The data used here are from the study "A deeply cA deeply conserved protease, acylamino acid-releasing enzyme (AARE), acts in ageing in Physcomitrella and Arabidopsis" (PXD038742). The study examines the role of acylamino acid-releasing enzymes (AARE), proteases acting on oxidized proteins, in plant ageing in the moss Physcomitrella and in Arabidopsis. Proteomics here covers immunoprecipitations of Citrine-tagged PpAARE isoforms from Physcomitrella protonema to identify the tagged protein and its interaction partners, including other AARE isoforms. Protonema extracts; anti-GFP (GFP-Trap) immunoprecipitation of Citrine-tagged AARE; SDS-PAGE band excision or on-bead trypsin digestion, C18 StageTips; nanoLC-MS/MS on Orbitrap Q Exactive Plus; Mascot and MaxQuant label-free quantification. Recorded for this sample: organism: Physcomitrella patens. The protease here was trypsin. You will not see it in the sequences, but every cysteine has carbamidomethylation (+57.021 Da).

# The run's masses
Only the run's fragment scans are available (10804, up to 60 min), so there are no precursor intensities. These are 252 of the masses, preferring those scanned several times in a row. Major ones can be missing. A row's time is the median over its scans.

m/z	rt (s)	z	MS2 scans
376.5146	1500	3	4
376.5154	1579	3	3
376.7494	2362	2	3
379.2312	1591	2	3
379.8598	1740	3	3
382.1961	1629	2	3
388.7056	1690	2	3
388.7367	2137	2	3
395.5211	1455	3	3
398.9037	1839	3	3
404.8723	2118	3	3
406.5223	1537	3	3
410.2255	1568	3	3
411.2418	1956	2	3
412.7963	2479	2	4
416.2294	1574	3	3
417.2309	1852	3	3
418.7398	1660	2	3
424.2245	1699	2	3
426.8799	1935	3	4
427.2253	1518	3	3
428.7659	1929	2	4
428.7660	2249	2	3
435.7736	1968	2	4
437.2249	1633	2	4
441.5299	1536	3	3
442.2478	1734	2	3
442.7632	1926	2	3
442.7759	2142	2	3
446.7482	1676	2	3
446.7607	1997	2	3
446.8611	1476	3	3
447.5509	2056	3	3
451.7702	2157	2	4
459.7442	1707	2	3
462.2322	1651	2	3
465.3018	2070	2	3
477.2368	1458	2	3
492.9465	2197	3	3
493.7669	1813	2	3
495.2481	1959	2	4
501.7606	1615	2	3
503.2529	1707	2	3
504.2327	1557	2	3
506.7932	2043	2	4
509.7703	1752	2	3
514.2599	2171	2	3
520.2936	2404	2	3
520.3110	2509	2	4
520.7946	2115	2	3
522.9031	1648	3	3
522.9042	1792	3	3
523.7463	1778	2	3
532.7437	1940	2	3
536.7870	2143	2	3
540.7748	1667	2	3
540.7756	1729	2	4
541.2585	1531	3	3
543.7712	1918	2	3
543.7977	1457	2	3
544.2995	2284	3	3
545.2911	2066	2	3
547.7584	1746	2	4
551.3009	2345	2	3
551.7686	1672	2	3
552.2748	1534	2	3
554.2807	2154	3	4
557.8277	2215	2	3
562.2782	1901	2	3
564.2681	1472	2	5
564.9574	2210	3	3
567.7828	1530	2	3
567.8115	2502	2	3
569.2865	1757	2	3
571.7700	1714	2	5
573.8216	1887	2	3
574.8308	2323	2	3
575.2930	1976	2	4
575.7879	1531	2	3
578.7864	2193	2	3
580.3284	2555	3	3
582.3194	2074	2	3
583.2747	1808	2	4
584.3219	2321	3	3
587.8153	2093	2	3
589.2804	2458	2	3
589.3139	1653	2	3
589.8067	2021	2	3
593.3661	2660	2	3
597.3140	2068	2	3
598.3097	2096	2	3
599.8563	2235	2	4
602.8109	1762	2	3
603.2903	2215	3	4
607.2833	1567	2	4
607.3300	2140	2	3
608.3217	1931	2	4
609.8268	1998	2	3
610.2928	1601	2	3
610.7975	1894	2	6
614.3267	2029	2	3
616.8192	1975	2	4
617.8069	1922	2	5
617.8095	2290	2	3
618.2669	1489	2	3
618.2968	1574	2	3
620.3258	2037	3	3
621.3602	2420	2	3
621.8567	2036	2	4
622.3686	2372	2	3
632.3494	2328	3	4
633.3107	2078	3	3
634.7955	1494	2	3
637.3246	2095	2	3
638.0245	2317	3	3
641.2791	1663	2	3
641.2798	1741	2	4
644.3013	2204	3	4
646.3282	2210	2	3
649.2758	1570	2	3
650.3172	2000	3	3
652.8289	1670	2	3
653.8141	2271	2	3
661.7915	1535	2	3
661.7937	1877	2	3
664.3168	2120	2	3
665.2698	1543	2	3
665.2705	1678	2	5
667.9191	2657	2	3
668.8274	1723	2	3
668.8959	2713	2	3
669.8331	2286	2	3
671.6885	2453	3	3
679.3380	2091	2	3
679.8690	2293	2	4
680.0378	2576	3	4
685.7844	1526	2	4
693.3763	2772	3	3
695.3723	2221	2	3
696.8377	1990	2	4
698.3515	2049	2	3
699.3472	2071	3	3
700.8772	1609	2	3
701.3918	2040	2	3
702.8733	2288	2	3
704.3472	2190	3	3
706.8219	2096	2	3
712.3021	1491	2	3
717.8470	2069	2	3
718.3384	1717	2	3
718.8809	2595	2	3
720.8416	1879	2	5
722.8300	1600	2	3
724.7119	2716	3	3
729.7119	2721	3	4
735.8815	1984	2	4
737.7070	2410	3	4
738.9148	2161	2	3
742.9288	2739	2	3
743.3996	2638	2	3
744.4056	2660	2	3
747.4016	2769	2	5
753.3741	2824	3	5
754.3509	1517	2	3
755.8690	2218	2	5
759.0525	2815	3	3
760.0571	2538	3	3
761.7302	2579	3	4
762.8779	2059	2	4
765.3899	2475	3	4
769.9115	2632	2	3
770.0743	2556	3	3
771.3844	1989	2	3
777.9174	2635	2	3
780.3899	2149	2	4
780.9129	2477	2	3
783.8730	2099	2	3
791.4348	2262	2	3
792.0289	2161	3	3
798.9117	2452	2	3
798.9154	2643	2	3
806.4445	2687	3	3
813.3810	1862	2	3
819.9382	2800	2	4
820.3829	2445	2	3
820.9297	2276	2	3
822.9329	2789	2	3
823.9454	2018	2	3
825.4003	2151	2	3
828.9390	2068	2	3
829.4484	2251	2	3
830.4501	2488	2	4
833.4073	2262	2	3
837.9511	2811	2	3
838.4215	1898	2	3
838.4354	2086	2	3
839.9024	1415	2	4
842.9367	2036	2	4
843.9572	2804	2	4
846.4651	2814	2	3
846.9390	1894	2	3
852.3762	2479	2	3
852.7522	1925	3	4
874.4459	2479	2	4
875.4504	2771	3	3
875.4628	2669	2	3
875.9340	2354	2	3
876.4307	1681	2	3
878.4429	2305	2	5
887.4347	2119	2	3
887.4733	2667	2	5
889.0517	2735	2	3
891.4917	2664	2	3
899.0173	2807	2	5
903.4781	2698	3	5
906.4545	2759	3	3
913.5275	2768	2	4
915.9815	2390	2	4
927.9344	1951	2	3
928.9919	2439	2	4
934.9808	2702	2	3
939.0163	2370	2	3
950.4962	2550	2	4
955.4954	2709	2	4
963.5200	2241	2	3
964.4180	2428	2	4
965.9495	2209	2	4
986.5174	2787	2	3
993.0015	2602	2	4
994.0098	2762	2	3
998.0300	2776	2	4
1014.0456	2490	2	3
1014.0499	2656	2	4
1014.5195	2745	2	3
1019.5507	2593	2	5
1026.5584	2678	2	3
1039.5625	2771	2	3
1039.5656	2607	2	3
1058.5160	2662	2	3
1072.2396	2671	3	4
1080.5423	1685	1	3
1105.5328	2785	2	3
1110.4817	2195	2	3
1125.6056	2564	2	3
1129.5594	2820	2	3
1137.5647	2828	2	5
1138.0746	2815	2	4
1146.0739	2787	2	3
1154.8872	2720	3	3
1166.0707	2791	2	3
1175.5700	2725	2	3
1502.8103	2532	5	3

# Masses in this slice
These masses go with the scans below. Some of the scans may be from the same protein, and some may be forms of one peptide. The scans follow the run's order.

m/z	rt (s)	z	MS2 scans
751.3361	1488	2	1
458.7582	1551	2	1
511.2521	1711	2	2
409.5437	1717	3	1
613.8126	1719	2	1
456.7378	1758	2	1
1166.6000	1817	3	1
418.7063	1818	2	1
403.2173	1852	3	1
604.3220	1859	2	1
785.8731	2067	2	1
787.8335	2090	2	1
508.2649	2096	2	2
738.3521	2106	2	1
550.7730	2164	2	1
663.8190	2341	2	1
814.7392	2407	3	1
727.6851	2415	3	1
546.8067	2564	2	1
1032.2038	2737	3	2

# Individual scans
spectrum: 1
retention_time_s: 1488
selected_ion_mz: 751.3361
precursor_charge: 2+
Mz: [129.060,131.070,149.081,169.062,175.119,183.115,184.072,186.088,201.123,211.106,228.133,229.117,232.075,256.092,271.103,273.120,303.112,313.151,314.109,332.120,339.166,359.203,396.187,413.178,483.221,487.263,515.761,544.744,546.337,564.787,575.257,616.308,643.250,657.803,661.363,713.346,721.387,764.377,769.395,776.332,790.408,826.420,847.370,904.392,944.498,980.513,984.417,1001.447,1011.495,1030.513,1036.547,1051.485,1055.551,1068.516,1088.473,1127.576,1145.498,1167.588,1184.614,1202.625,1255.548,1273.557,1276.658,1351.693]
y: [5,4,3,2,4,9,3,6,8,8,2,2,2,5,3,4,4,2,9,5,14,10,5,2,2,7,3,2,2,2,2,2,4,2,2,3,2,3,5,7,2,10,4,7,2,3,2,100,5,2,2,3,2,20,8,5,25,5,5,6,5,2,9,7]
Proposed sequence: EVQGSPGACEQPSR (0.99)
Interpreted peaks: 175.119 (y1); 186.088 (int(QG)); 201.123 (a2); 211.106 (b2-H2O); 228.133 (int(VQ)); 229.117 (b2); 232.075 (int(AC)); 273.120 (int(QGS)); 313.151 (int(QPS)); 339.166 (b3-H2O); 359.203 (y3); 396.187 (b4-H2O); 483.221 (b5-H2O); 487.263 (y4); 544.744 (y10++); 616.308 (y5); 643.250 (int(PGACEQ)); 776.332 (y6); 847.370 (y7); 904.392 (y8); 984.417 (y9-NH3); 1001.447 (y9); 1088.473 (y10); 1145.498 (y11); 1255.548 (y12-H2O); 1273.557 (y12)

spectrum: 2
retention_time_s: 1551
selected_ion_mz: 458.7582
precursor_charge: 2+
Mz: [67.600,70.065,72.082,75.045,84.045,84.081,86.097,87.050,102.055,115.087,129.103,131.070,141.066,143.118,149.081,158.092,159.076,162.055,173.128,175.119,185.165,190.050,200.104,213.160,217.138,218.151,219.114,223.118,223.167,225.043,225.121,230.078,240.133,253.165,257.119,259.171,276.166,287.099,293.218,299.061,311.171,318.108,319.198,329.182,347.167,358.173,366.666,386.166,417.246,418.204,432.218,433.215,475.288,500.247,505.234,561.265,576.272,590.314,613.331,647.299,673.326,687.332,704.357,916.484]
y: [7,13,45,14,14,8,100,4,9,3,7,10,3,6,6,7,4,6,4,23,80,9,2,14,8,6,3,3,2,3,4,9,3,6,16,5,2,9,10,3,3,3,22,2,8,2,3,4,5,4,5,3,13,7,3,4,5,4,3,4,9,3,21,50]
Proposed sequence: LVNDGVTAK (0.99)
Interpreted peaks: 72.082 (imm. V); 84.081 (imm. K-NH3); 86.097 (imm. L/I); 129.103 (y1-H2O); 185.165 (a2); 213.160 (b2); 218.151 (y2); 230.078 (int(ND)); 287.099 (int(NDG)); 319.198 (y3); 329.182 (int(GVTA)); 386.166 (int(VNDG)); 475.288 (y5); 590.314 (y6); 687.332 (y7-NH3); 704.357 (y7)

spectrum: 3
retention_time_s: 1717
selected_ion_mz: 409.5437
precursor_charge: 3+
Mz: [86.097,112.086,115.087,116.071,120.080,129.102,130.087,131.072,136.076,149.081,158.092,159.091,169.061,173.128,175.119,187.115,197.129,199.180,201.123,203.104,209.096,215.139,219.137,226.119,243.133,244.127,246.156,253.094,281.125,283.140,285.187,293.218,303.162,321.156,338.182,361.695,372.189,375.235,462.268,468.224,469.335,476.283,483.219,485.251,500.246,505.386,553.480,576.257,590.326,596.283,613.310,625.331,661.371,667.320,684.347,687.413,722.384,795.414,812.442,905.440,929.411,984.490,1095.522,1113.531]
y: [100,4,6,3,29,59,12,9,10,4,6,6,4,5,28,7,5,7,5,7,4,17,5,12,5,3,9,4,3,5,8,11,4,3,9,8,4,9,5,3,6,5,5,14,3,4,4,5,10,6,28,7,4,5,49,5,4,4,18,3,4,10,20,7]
Proposed sequence: IEGDKAQFYR (0.99)
Interpreted peaks: 86.097 (imm. L/I); 112.086 (imm. R-NH3); 120.080 (imm. F); 136.076 (imm. Y); 158.092 (y1-NH3); 175.119 (y1); 215.139 (a2); 243.133 (b2); 244.127 (int(DK)); 321.156 (y2-NH3); 338.182 (y2); 372.189 (int(GDKA)); 468.224 (y3-NH3); 485.251 (y3); 596.283 (y4-NH3); 613.310 (y4); 667.320 (y5-NH3); 684.347 (y5); 795.414 (y6-NH3); 812.442 (y6); 984.490 (y8); 1095.522 (y9-H2O); 1113.531 (y9)

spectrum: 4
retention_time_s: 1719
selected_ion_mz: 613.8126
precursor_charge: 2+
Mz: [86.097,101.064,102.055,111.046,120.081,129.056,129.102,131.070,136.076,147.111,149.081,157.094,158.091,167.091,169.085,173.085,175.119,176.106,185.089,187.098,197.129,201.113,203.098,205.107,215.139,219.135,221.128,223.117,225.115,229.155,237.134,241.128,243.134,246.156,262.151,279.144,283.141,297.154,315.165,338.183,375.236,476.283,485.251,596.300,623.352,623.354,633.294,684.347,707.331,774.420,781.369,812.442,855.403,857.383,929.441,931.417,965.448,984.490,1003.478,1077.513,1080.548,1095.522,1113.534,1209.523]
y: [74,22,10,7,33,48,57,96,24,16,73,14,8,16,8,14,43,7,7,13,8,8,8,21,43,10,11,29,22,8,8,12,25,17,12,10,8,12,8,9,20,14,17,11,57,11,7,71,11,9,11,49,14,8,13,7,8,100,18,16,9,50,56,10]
The same neutral mass as scan 3, at another charge and at about the same time. Recurring here: that scan's b2, y1, y2, y3, y5, y6, y8 and y9.
Proposed sequence: IEGDKAQFYR (0.99)
Interpreted peaks: 86.097 (imm. L/I); 102.055 (imm. E); 120.081 (imm. F); 136.076 (imm. Y); 158.091 (y1-NH3); 175.119 (y1); 215.139 (a2); 243.134 (b2); 315.165 (int(DKA)); 338.183 (y2); 485.251 (y3); 596.300 (b6-H2O); 684.347 (y5); 812.442 (y6); 984.490 (y8); 1095.522 (y9-H2O); 1113.534 (y9)

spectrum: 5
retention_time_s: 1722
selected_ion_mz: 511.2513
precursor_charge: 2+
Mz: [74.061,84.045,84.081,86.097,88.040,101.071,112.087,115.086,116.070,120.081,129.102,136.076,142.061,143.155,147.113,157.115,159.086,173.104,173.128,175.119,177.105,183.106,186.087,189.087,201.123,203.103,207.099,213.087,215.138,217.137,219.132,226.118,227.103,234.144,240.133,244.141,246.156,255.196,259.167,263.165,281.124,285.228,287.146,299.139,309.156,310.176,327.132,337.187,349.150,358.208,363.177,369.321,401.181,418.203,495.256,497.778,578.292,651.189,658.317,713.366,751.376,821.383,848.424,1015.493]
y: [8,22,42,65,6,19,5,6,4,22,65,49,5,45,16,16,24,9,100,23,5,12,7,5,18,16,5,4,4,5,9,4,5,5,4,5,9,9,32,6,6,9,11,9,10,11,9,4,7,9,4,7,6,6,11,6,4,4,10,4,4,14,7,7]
Proposed sequence: TVYYGQYK (0.99)
Interpreted peaks: 74.061 (a1); 84.045 (imm. Q-NH3); 84.081 (imm. K-NH3); 101.071 (imm. Q); 129.102 (y1-H2O); 136.076 (imm. Y); 147.113 (y1); 173.128 (a2); 201.123 (b2); 310.176 (y2); 349.150 (int(YGQ)); 495.256 (y4); 658.317 (y5); 821.383 (y6)

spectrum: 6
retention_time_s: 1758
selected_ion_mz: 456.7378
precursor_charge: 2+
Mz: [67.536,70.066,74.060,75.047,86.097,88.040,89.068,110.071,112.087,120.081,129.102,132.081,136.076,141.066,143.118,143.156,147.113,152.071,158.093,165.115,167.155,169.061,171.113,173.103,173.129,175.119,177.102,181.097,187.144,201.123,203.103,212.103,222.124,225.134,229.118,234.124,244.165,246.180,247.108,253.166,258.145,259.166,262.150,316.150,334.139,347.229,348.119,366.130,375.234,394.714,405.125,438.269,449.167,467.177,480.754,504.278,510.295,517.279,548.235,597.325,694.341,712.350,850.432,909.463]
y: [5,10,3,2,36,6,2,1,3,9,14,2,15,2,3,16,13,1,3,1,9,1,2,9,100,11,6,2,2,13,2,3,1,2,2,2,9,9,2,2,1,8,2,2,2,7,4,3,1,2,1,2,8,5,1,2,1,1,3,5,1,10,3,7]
Proposed sequence: SLDSYTVK (0.99)
Interpreted peaks: 74.060 (imm. T); 86.097 (imm. L/I); 88.040 (imm. D); 129.102 (y1-H2O); 136.076 (imm. Y); 147.113 (y1); 173.129 (a2); 201.123 (b2); 229.118 (int(LD)); 246.180 (y2); 316.150 (b3); 347.229 (y3); 348.119 (int(DSY-H2O)); 366.130 (int(DSY)); 467.177 (int(DSYT)); 510.295 (y4); 548.235 (b5-H2O); 597.325 (y5); 694.341 (y6-H2O); 712.350 (y6)

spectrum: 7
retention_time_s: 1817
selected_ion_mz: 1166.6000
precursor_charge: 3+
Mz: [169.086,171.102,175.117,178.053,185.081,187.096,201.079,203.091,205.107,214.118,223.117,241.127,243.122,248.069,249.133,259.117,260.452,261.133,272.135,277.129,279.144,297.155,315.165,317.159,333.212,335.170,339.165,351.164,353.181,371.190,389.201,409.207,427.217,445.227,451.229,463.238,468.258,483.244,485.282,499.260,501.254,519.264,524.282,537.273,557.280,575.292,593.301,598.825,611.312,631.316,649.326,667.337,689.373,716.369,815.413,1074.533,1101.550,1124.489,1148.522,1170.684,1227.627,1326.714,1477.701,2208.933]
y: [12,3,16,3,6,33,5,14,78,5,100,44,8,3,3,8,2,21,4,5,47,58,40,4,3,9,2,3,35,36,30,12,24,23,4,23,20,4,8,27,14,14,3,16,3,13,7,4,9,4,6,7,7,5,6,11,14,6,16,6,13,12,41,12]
Proposed sequence: none found

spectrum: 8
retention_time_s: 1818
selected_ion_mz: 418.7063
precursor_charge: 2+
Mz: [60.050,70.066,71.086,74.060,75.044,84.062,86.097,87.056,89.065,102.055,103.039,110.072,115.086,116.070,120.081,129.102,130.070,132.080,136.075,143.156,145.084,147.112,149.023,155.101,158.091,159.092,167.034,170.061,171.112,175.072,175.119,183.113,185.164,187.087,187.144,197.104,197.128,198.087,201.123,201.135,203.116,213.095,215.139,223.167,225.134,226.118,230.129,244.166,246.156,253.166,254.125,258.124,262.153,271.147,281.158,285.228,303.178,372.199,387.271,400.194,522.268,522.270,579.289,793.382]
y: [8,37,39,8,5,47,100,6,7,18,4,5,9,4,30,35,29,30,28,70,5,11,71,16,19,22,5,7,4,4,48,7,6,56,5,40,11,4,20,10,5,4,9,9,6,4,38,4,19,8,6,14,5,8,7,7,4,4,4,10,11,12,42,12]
Proposed sequence: AWGPYSR (0.85)
Interpreted peaks: 70.066 (imm. P); 136.075 (imm. Y); 158.091 (y1-NH3); 159.092 (imm. W); 175.119 (y1); 230.129 (a2); 258.124 (b2); 262.153 (y2); 522.268 (y4); 579.289 (y5)

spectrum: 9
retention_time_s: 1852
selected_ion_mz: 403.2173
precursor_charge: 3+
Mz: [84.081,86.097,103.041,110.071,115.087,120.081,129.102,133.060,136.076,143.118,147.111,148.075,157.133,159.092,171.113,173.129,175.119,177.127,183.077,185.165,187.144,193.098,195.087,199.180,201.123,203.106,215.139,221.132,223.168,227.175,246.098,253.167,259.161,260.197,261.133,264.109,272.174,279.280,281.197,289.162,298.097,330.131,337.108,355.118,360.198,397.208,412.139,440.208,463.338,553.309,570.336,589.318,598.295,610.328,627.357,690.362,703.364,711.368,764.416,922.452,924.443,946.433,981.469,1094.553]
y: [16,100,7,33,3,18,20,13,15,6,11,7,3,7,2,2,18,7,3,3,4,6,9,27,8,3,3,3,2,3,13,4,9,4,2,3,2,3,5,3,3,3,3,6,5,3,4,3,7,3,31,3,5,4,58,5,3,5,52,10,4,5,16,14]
Proposed sequence: LLGCHGPLANR (0.99)
Interpreted peaks: 86.097 (imm. L/I); 110.071 (imm. H); 143.118 (int(LG-CO)); 171.113 (int(LG)); 175.119 (y1); 195.087 (int(HG)); 199.180 (a2); 227.175 (b2); 289.162 (y2); 298.097 (int(CH)); 355.118 (int(GCH)); 360.198 (y3); 412.139 (int(GCHG)); 553.309 (y5-NH3); 570.336 (y5); 610.328 (y6-NH3); 627.357 (y6); 764.416 (y7); 924.443 (y8); 981.469 (y9); 1094.553 (y10)

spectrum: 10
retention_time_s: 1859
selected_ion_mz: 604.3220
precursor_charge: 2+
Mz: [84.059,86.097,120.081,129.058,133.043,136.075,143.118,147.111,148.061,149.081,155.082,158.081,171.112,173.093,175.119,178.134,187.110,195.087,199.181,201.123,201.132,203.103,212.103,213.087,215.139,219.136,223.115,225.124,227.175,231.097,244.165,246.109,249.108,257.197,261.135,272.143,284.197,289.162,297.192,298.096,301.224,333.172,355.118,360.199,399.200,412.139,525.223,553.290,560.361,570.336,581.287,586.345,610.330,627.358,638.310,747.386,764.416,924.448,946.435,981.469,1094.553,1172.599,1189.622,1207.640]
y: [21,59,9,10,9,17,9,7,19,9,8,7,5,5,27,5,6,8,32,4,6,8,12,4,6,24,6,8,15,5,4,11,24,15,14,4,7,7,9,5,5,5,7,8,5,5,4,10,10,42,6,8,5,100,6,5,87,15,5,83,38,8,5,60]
The same neutral mass as scan 9, in a different charge state and at about the same time. Shared peaks include that scan's y2, y3, y5, y6, y7, y8, y9 and y10.
Proposed sequence: LLGCHGPLANR (0.99)
Interpreted peaks: 86.097 (imm. L/I); 133.043 (imm. C(cam)); 143.118 (int(LG-CO)); 155.082 (int(GP)); 171.112 (int(LG)); 175.119 (y1); 195.087 (int(HG)); 199.181 (a2); 227.175 (b2); 284.197 (b3); 289.162 (y2); 298.096 (int(CH)); 355.118 (int(GCH)); 360.199 (y3); 412.139 (int(GCHG)); 553.290 (a5); 570.336 (y5); 581.287 (b5); 610.330 (y6-NH3); 627.358 (y6); 638.310 (b6); 747.386 (y7-NH3); 764.416 (y7); 924.448 (y8); 981.469 (y9); 1094.553 (y10); 1207.640 (p)

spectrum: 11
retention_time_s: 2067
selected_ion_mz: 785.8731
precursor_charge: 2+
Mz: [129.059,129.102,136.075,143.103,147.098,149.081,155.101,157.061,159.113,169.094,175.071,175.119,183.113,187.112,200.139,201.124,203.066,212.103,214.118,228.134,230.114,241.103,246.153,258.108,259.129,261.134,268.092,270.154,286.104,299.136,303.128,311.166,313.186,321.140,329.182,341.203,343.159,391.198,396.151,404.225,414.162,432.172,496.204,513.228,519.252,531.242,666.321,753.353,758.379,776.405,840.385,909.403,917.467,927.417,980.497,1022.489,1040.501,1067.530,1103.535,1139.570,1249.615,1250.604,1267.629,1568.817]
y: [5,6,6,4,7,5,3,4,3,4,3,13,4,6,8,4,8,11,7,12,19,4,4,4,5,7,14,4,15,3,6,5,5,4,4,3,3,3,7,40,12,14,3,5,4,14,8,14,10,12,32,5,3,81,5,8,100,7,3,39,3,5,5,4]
Proposed sequence: DSTQVLSSSFDGTAR (0.99)
Interpreted peaks: 175.071 (a2); 175.119 (y1); 183.113 (int(LS-H2O)); 200.139 (int(QV-CO)); 201.124 (int(LS)); 203.066 (b2); 212.103 (int(TQ-H2O)); 228.134 (int(QV)); 230.114 (int(TQ)); 286.104 (b3-H2O); 329.182 (int(TQV)); 404.225 (y4); 414.162 (b4-H2O); 432.172 (b4); 513.228 (b5-H2O); 519.252 (y5); 531.242 (b5); 666.321 (y6); 753.353 (y7); 840.385 (y8); 909.403 (y9-H2O); 927.417 (y9); 1022.489 (y10-H2O); 1040.501 (y10); 1139.570 (y11); 1249.615 (y12-H2O); 1250.604 (y12-NH3); 1267.629 (y12)

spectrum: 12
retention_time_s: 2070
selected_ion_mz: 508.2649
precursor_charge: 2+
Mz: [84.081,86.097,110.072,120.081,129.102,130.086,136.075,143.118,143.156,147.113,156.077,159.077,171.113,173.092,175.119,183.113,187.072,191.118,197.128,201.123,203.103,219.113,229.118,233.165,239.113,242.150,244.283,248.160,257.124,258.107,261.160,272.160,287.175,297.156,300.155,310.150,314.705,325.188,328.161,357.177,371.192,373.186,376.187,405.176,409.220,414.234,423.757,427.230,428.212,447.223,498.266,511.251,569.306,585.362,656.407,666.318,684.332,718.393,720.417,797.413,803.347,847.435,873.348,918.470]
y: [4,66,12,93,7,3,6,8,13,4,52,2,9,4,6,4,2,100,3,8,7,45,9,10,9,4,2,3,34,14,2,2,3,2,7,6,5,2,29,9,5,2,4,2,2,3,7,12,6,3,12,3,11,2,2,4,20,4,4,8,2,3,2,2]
Proposed sequence: AFIDAAVATH (0.99)
Interpreted peaks: 86.097 (imm. L/I); 110.072 (imm. H); 120.081 (imm. F); 143.118 (int(AV-CO)); 156.077 (y1); 159.077 (int(DA-CO)); 171.113 (int(AV)); 173.092 (int(AT)); 187.072 (int(DA)); 191.118 (a2); 201.123 (int(ID-CO)); 219.113 (b2); 229.118 (int(ID)); 233.165 (int(FI-CO)); 239.113 (y2-H2O); 242.150 (int(AAV)); 257.124 (y2); 258.107 (int(DAA)); 261.160 (int(FI)); 272.160 (int(VAT)); 300.155 (int(IDA)); 310.150 (y3-H2O); 328.161 (y3); 357.177 (int(DAAV)); 371.192 (int(IDAA)); 376.187 (int(FID)); 409.220 (y4-H2O); 427.230 (y4); 447.223 (b4); 498.266 (y5); 569.306 (y6); 666.318 (y7-H2O); 684.332 (y7); 797.413 (y8)

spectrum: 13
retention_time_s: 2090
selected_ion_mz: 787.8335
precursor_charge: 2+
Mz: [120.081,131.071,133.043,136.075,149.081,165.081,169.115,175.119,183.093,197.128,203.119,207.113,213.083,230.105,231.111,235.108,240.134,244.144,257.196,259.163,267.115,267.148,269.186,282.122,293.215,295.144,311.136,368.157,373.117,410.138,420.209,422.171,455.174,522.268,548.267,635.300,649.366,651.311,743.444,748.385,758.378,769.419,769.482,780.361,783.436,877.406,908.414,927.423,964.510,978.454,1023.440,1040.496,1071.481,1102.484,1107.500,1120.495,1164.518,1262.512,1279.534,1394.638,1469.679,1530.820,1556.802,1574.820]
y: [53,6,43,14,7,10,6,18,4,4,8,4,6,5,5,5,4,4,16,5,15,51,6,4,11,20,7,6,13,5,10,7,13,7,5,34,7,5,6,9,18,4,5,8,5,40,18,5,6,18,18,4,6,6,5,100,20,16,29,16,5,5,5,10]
Proposed sequence: FFCPDCISQSGEK (0.99)
Interpreted peaks: 120.081 (imm. F); 133.043 (imm. C(cam)); 267.148 (a2); 295.144 (b2); 373.117 (int(CPD)); 420.209 (y4); 455.174 (b3); 548.267 (y5); 635.300 (y6); 748.385 (y7); 908.414 (y8); 1023.440 (y9); 1102.484 (y10-H2O); 1120.495 (y10); 1262.512 (y11-H2O)
Probably mixed in: M[+15.9949]FDGETPEEFAER, 2+, precursor 787.33. Ions: 175.119 (y1); 410.138 (b3); 522.268 (y4); 651.311 (y5); 877.406 (y7); 978.454 (y8); 1107.500 (y9); 1164.518 (y10); 1279.534 (y11)

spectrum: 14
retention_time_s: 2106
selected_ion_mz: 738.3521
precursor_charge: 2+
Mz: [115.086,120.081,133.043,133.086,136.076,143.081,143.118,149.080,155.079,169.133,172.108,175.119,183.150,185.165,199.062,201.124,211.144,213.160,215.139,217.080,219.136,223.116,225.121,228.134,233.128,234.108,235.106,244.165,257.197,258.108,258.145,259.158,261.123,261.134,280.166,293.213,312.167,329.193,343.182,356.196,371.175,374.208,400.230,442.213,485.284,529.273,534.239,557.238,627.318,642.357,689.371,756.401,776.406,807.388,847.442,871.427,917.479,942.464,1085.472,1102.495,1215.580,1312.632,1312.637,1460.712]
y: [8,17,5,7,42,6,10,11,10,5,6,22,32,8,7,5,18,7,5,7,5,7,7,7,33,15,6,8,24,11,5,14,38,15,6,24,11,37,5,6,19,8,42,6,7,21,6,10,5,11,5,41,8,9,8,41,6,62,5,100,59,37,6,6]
Proposed sequence: YPLCADNLEAPGR (0.99)
Interpreted peaks: 133.043 (imm. C(cam)); 136.076 (imm. Y); 175.119 (y1); 183.150 (int(PL-CO)); 211.144 (int(PL)); 228.134 (int(NL)); 233.128 (a2); 261.123 (b2); 312.167 (y3-NH3); 329.193 (y3); 356.196 (b3-H2O); 371.175 (int(PLC)); 374.208 (b3); 400.230 (y4); 442.213 (int(PLCA)); 529.273 (y5); 534.239 (b4); 557.238 (int(PLCAD)); 642.357 (y6); 756.401 (y7); 871.427 (y8); 942.464 (y9); 1085.472 (y10-NH3); 1102.495 (y10); 1215.580 (y11); 1312.632 (y12)

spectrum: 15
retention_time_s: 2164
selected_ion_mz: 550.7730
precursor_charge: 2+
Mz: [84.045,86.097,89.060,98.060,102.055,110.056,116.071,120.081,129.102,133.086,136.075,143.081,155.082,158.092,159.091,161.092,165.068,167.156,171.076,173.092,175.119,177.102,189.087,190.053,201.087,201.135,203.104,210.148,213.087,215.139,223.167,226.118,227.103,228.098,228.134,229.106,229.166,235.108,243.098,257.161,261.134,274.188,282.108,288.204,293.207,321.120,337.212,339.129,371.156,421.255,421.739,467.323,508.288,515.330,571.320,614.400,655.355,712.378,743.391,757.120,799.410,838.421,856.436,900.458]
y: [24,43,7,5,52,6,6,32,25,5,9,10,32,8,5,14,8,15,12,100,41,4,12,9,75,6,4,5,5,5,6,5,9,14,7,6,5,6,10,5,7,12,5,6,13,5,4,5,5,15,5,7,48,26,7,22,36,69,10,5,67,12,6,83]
Proposed sequence: AETSGFSFVR (0.99)
Interpreted peaks: 84.045 (imm. E-H2O); 102.055 (imm. E); 120.081 (imm. F); 158.092 (y1-NH3); 161.092 (int(TS-CO)); 171.076 (int(TS-H2O)); 173.092 (a2); 175.119 (y1); 189.087 (int(TS)); 201.087 (b2); 235.108 (int(FS)); 257.161 (y2-NH3); 274.188 (y2); 371.156 (b4-H2O); 421.255 (y3); 508.288 (y4); 655.355 (y5); 712.378 (y6); 799.410 (y7); 900.458 (y8)

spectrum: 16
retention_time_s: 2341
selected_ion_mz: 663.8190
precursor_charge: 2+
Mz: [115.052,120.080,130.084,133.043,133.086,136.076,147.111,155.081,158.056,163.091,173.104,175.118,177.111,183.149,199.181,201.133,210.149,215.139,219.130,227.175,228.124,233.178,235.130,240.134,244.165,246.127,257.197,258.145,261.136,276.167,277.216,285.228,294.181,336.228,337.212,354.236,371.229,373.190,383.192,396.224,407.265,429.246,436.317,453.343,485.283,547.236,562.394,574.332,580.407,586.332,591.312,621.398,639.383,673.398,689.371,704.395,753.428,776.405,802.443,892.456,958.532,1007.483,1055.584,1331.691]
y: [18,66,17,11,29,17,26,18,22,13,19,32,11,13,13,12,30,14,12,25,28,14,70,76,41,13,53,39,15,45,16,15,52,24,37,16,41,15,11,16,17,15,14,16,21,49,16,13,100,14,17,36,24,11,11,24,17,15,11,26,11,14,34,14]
Proposed sequence: ATFDGMLISDTR (0.99)
Interpreted peaks: 120.080 (imm. F); 155.081 (b2-H2O); 175.118 (y1); 276.167 (y2); 591.312 (y5); 704.395 (y6); 892.456 (y8); 1007.483 (y9)

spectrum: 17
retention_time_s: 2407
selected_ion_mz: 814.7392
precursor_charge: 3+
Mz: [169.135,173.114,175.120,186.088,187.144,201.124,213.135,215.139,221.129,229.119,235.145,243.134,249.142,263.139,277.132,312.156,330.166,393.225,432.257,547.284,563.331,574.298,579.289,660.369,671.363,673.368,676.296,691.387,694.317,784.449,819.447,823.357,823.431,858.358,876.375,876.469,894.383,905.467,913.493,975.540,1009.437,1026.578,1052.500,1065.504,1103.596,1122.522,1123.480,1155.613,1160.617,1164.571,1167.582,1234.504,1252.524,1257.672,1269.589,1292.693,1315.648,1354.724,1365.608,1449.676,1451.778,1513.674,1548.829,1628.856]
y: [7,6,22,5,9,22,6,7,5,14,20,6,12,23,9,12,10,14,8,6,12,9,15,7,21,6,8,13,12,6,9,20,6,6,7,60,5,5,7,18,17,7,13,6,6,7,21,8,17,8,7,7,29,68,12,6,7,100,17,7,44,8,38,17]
Proposed sequence: DLTFENSSPPPPGGAVGQQAVAFR (0.99)
Interpreted peaks: 175.120 (y1); 186.088 (int(GQ)); 187.144 (int(LT-CO)); 201.124 (a2); 215.139 (int(LT)); 229.119 (b2); 312.156 (b3-H2O); 330.166 (b3); 393.225 (y3); 563.331 (y5); 691.387 (y6); 819.447 (y7); 876.375 (b8-H2O); 876.469 (y8); 894.383 (b8); 975.540 (y9); 1103.596 (y11); 1160.617 (y12); 1257.672 (y13); 1354.724 (y14); 1449.676 (b15-H2O); 1451.778 (y15); 1548.829 (y16)
Probably mixed in: VYIENWEDFQER, 2+, precursor 814.37. Ions: 263.139 (b2); 579.289 (y4); 694.317 (y5); 823.357 (y6); 1009.437 (y7); 1123.480 (y8); 1252.524 (y9); 1365.608 (y10)

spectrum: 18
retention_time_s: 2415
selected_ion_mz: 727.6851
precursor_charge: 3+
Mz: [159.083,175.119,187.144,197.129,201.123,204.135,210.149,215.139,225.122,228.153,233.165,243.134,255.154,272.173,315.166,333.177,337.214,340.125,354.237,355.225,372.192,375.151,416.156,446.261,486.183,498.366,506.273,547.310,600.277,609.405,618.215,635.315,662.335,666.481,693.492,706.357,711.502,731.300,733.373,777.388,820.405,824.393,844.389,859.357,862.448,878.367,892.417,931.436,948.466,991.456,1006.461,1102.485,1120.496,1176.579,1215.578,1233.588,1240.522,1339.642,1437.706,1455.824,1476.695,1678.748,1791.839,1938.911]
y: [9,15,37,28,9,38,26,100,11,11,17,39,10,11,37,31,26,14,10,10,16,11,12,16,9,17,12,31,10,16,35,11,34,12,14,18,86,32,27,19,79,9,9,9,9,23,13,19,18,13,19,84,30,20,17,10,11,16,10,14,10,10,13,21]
Proposed sequence: ELFLSDHYDIQSADTIEGK (0.99)
Interpreted peaks: 201.123 (int(LS)); 204.135 (y2); 215.139 (a2); 225.122 (b2-H2O); 243.134 (b2); 315.166 (y3-H2O); 333.177 (y3); 340.125 (int(SDH)); 372.192 (b3-H2O); 375.151 (int(SADT)); 416.156 (int(DHY)); 446.261 (y4); 547.310 (y5); 662.335 (y6); 733.373 (y7); 820.405 (y8); 824.393 (b7-H2O); 931.436 (y9-NH3); 948.466 (y9); 1102.485 (b9-H2O); 1120.496 (b9); 1176.579 (y11); 1215.578 (b10-H2O); 1233.588 (b10); 1339.642 (y12); 1476.695 (y13); 1678.748 (y15); 1791.839 (y16); 1938.911 (y17)

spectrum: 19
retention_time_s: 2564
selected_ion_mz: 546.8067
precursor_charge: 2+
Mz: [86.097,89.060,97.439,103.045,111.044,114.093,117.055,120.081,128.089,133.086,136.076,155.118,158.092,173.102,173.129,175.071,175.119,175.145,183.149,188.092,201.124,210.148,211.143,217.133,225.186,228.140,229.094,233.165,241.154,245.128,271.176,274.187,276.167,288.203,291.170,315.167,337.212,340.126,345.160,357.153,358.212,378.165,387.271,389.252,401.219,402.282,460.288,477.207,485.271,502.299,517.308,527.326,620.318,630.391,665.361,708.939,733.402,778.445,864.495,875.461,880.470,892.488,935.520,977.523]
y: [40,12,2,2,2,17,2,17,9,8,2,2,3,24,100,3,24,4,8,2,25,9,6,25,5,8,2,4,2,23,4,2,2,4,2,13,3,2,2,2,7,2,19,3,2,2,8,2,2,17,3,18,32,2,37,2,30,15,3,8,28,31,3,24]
Proposed sequence: SLNLYDVLR (0.99)
Interpreted peaks: 86.097 (imm. L/I); 136.076 (imm. Y); 158.092 (y1-NH3); 173.129 (a2); 175.119 (y1); 201.124 (b2); 271.176 (y2-NH3); 288.203 (y2); 315.167 (b3); 378.165 (int(YDV)); 387.271 (y3); 485.271 (y4-NH3); 502.299 (y4); 665.361 (y5); 778.445 (y6); 875.461 (y7-NH3); 892.488 (y7)
Probably mixed in: SLNNQFASFIDKVR, 3+, precursor 546.96. Ions: 274.187 (y2); 402.282 (y3); 517.308 (y4); 630.391 (y5); 864.495 (y7)

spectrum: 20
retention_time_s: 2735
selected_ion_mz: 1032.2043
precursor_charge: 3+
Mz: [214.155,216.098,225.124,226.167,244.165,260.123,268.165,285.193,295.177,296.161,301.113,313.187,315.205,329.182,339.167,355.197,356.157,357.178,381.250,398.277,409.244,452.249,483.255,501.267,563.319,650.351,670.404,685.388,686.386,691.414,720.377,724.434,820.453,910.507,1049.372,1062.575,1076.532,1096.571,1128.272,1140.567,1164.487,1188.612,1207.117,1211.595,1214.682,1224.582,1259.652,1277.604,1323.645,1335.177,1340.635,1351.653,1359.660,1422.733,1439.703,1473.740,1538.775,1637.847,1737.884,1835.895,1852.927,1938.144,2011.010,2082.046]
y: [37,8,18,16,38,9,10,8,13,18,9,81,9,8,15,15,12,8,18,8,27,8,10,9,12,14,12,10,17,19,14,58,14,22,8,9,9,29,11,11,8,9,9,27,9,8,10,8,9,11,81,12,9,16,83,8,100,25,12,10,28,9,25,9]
Proposed sequence: QLAISTALQSASANTVVVEDFEEKFTAPK (0.99)
Interpreted peaks: 214.155 (a2); 216.098 (int(QS)); 225.124 (b2-NH3); 244.165 (y2); 260.123 (int(STA)); 285.193 (a3); 295.177 (b3-H2O); 296.161 (b3-NH3); 313.187 (b3); 315.205 (y3); 329.182 (int(LQS)); 409.244 (b4-NH3); 563.319 (y5); 685.388 (b7); 691.414 (y6); 820.453 (y7); 1076.532 (y20-NH3++); 1096.571 (y9); 1140.567 (y21-NH3++); 1211.595 (y10); 1335.177 (y25++); 1340.635 (y11); 1439.703 (y12); 1538.775 (y13); 1637.847 (y14); 1835.895 (y16-NH3); 1852.927 (y16); 2011.010 (y18); 2082.046 (y19)

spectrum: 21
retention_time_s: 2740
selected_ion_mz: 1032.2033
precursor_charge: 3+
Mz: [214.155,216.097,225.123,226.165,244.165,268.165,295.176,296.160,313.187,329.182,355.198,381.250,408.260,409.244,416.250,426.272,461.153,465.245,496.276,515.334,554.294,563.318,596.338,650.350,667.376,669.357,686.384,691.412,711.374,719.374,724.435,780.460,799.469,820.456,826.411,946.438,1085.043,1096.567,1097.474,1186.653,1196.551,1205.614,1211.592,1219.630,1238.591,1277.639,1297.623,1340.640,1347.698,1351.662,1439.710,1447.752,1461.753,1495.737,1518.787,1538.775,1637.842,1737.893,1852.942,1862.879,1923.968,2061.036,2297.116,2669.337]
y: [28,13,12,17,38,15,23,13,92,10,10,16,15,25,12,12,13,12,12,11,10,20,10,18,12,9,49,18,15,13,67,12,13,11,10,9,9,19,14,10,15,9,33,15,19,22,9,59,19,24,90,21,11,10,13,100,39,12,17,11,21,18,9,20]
The same precursor as scan 20 and at about the same time. Recurring here: scan 20's y7, y9, y10, y11, y12, y13, y14 and y16.
Proposed sequence: QLAISTALQSASANTVVVEDFEEKFTAPK (0.99)
Interpreted peaks: 214.155 (a2); 216.097 (int(QS)); 225.123 (b2-NH3); 244.165 (y2); 295.176 (b3-H2O); 296.160 (b3-NH3); 313.187 (b3); 329.182 (int(LQS)); 408.260 (b4-H2O); 409.244 (b4-NH3); 416.250 (y4); 426.272 (b4); 496.276 (b5-NH3); 563.318 (y5); 596.338 (b6-H2O); 667.376 (b7-H2O); 691.412 (y6); 780.460 (b8-H2O); 820.456 (y7); 1085.043 (y20++); 1096.567 (y9); 1205.614 (y22++); 1211.592 (y10); 1340.640 (y11); 1439.710 (y12); 1538.775 (y13); 1637.842 (y14); 1852.942 (y16); 1923.968 (y17); 2297.116 (y21); 2669.337 (y25)

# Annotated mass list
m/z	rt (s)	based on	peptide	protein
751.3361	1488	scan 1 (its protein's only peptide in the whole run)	EVQGSPGACEQPSR	Smr domain-containing protein (A0A2K1JHX7) (rests on one peptide)
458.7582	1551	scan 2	LVNDGVTAK	Ribosomal protein L10e/L16 domain-containing protein (A9RQA3)
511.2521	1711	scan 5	TVYYGQYK	Pectinesterase (A0A2K1IDC6)
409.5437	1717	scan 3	IEGDKAQFYR	Pectinesterase (A0A2K1IDC6)
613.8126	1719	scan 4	IEGDKAQFYR	Pectinesterase (A0A2K1IDC6)
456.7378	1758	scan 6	SLDSYTVK	BAH-PHD domain-containing protein (A0A7I4DKQ0)
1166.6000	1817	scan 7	unknown	-
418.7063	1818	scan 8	AWGPYSR	Pectinesterase (A0A2K1IDC6)
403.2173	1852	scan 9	LLGCHGPLANR	Ribosomal protein L10e/L16 domain-containing protein (A9RQA3)
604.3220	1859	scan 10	LLGCHGPLANR	Ribosomal protein L10e/L16 domain-containing protein (A9RQA3)
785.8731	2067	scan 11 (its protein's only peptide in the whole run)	DSTQVLSSSFDGTAR	WD40 repeat-containing protein SMU1 (A9RVW5) (rests on one peptide)
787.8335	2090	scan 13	FFCPDCISQSGEK	BAH-PHD domain-containing protein (A0A7I4DKQ0)
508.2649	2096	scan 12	AFIDAAVATH	Ribosomal protein L10e/L16 domain-containing protein (A9RQA3)
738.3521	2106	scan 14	YPLCADNLEAPGR	Glucose/Sorbosone dehydrogenase domain-containing protein (A0A2K1IK66)
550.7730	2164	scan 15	AETSGFSFVR	Pectinesterase (A0A2K1IDC6)
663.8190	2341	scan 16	ATFDGMLISDTR	Glucose/Sorbosone dehydrogenase domain-containing protein (A0A2K1IK66)
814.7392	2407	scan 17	DLTFENSSPPPPGGAVGQQAVAFR	Pectinesterase (A0A2K1IDC6)
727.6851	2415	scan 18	ELFLSDHYDIQSADTIEGK	BAH-PHD domain-containing protein (A0A7I4DKQ0)
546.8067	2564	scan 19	SLNLYDVLR	Large ribosomal subunit protein uL4c (A0A2K1II13)
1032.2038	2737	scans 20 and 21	QLAISTALQSASANTVVVEDFEEKFTAPK	Large ribosomal subunit protein uL4c (A0A2K1II13)

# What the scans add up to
- Scans 2, 9, 10 and 12: 3 peptides of Ribosomal protein L10e/L16 domain-containing protein (LOC112284588, A9RQA3, Physcomitrium patens). These scans cover residues 190-209 and 214-223 of its 223 residues.
- Scans 3, 4, 5, 8, 15 and 17: 5 peptides of Pectinesterase (LOC112277451, A0A2K1IDC6, Physcomitrium patens). These scans cover residues 173-206, 270-279, 293-299 and 327-334 of its 375 residues.
- Scans 6, 13 and 18: 3 peptides of BAH-PHD domain-containing protein (LOC112280877, A0A7I4DKQ0, Physcomitrium patens). These scans cover residues 10-17, 98-116 and 198-210 of its 235 residues.
- Scans 14 and 16: 2 peptides of Glucose/Sorbosone dehydrogenase domain-containing protein (LOC112275860, A0A2K1IK66, Physcomitrium patens). These scans cover residues 27-39 and 68-79 of its 674 residues.
- Scans 19, 20 and 21: 2 peptides of Large ribosomal subunit protein uL4c (LOC112275646, A0A2K1II13, Physcomitrium patens). These scans cover residues 176-204 and 251-259 of its 308 residues.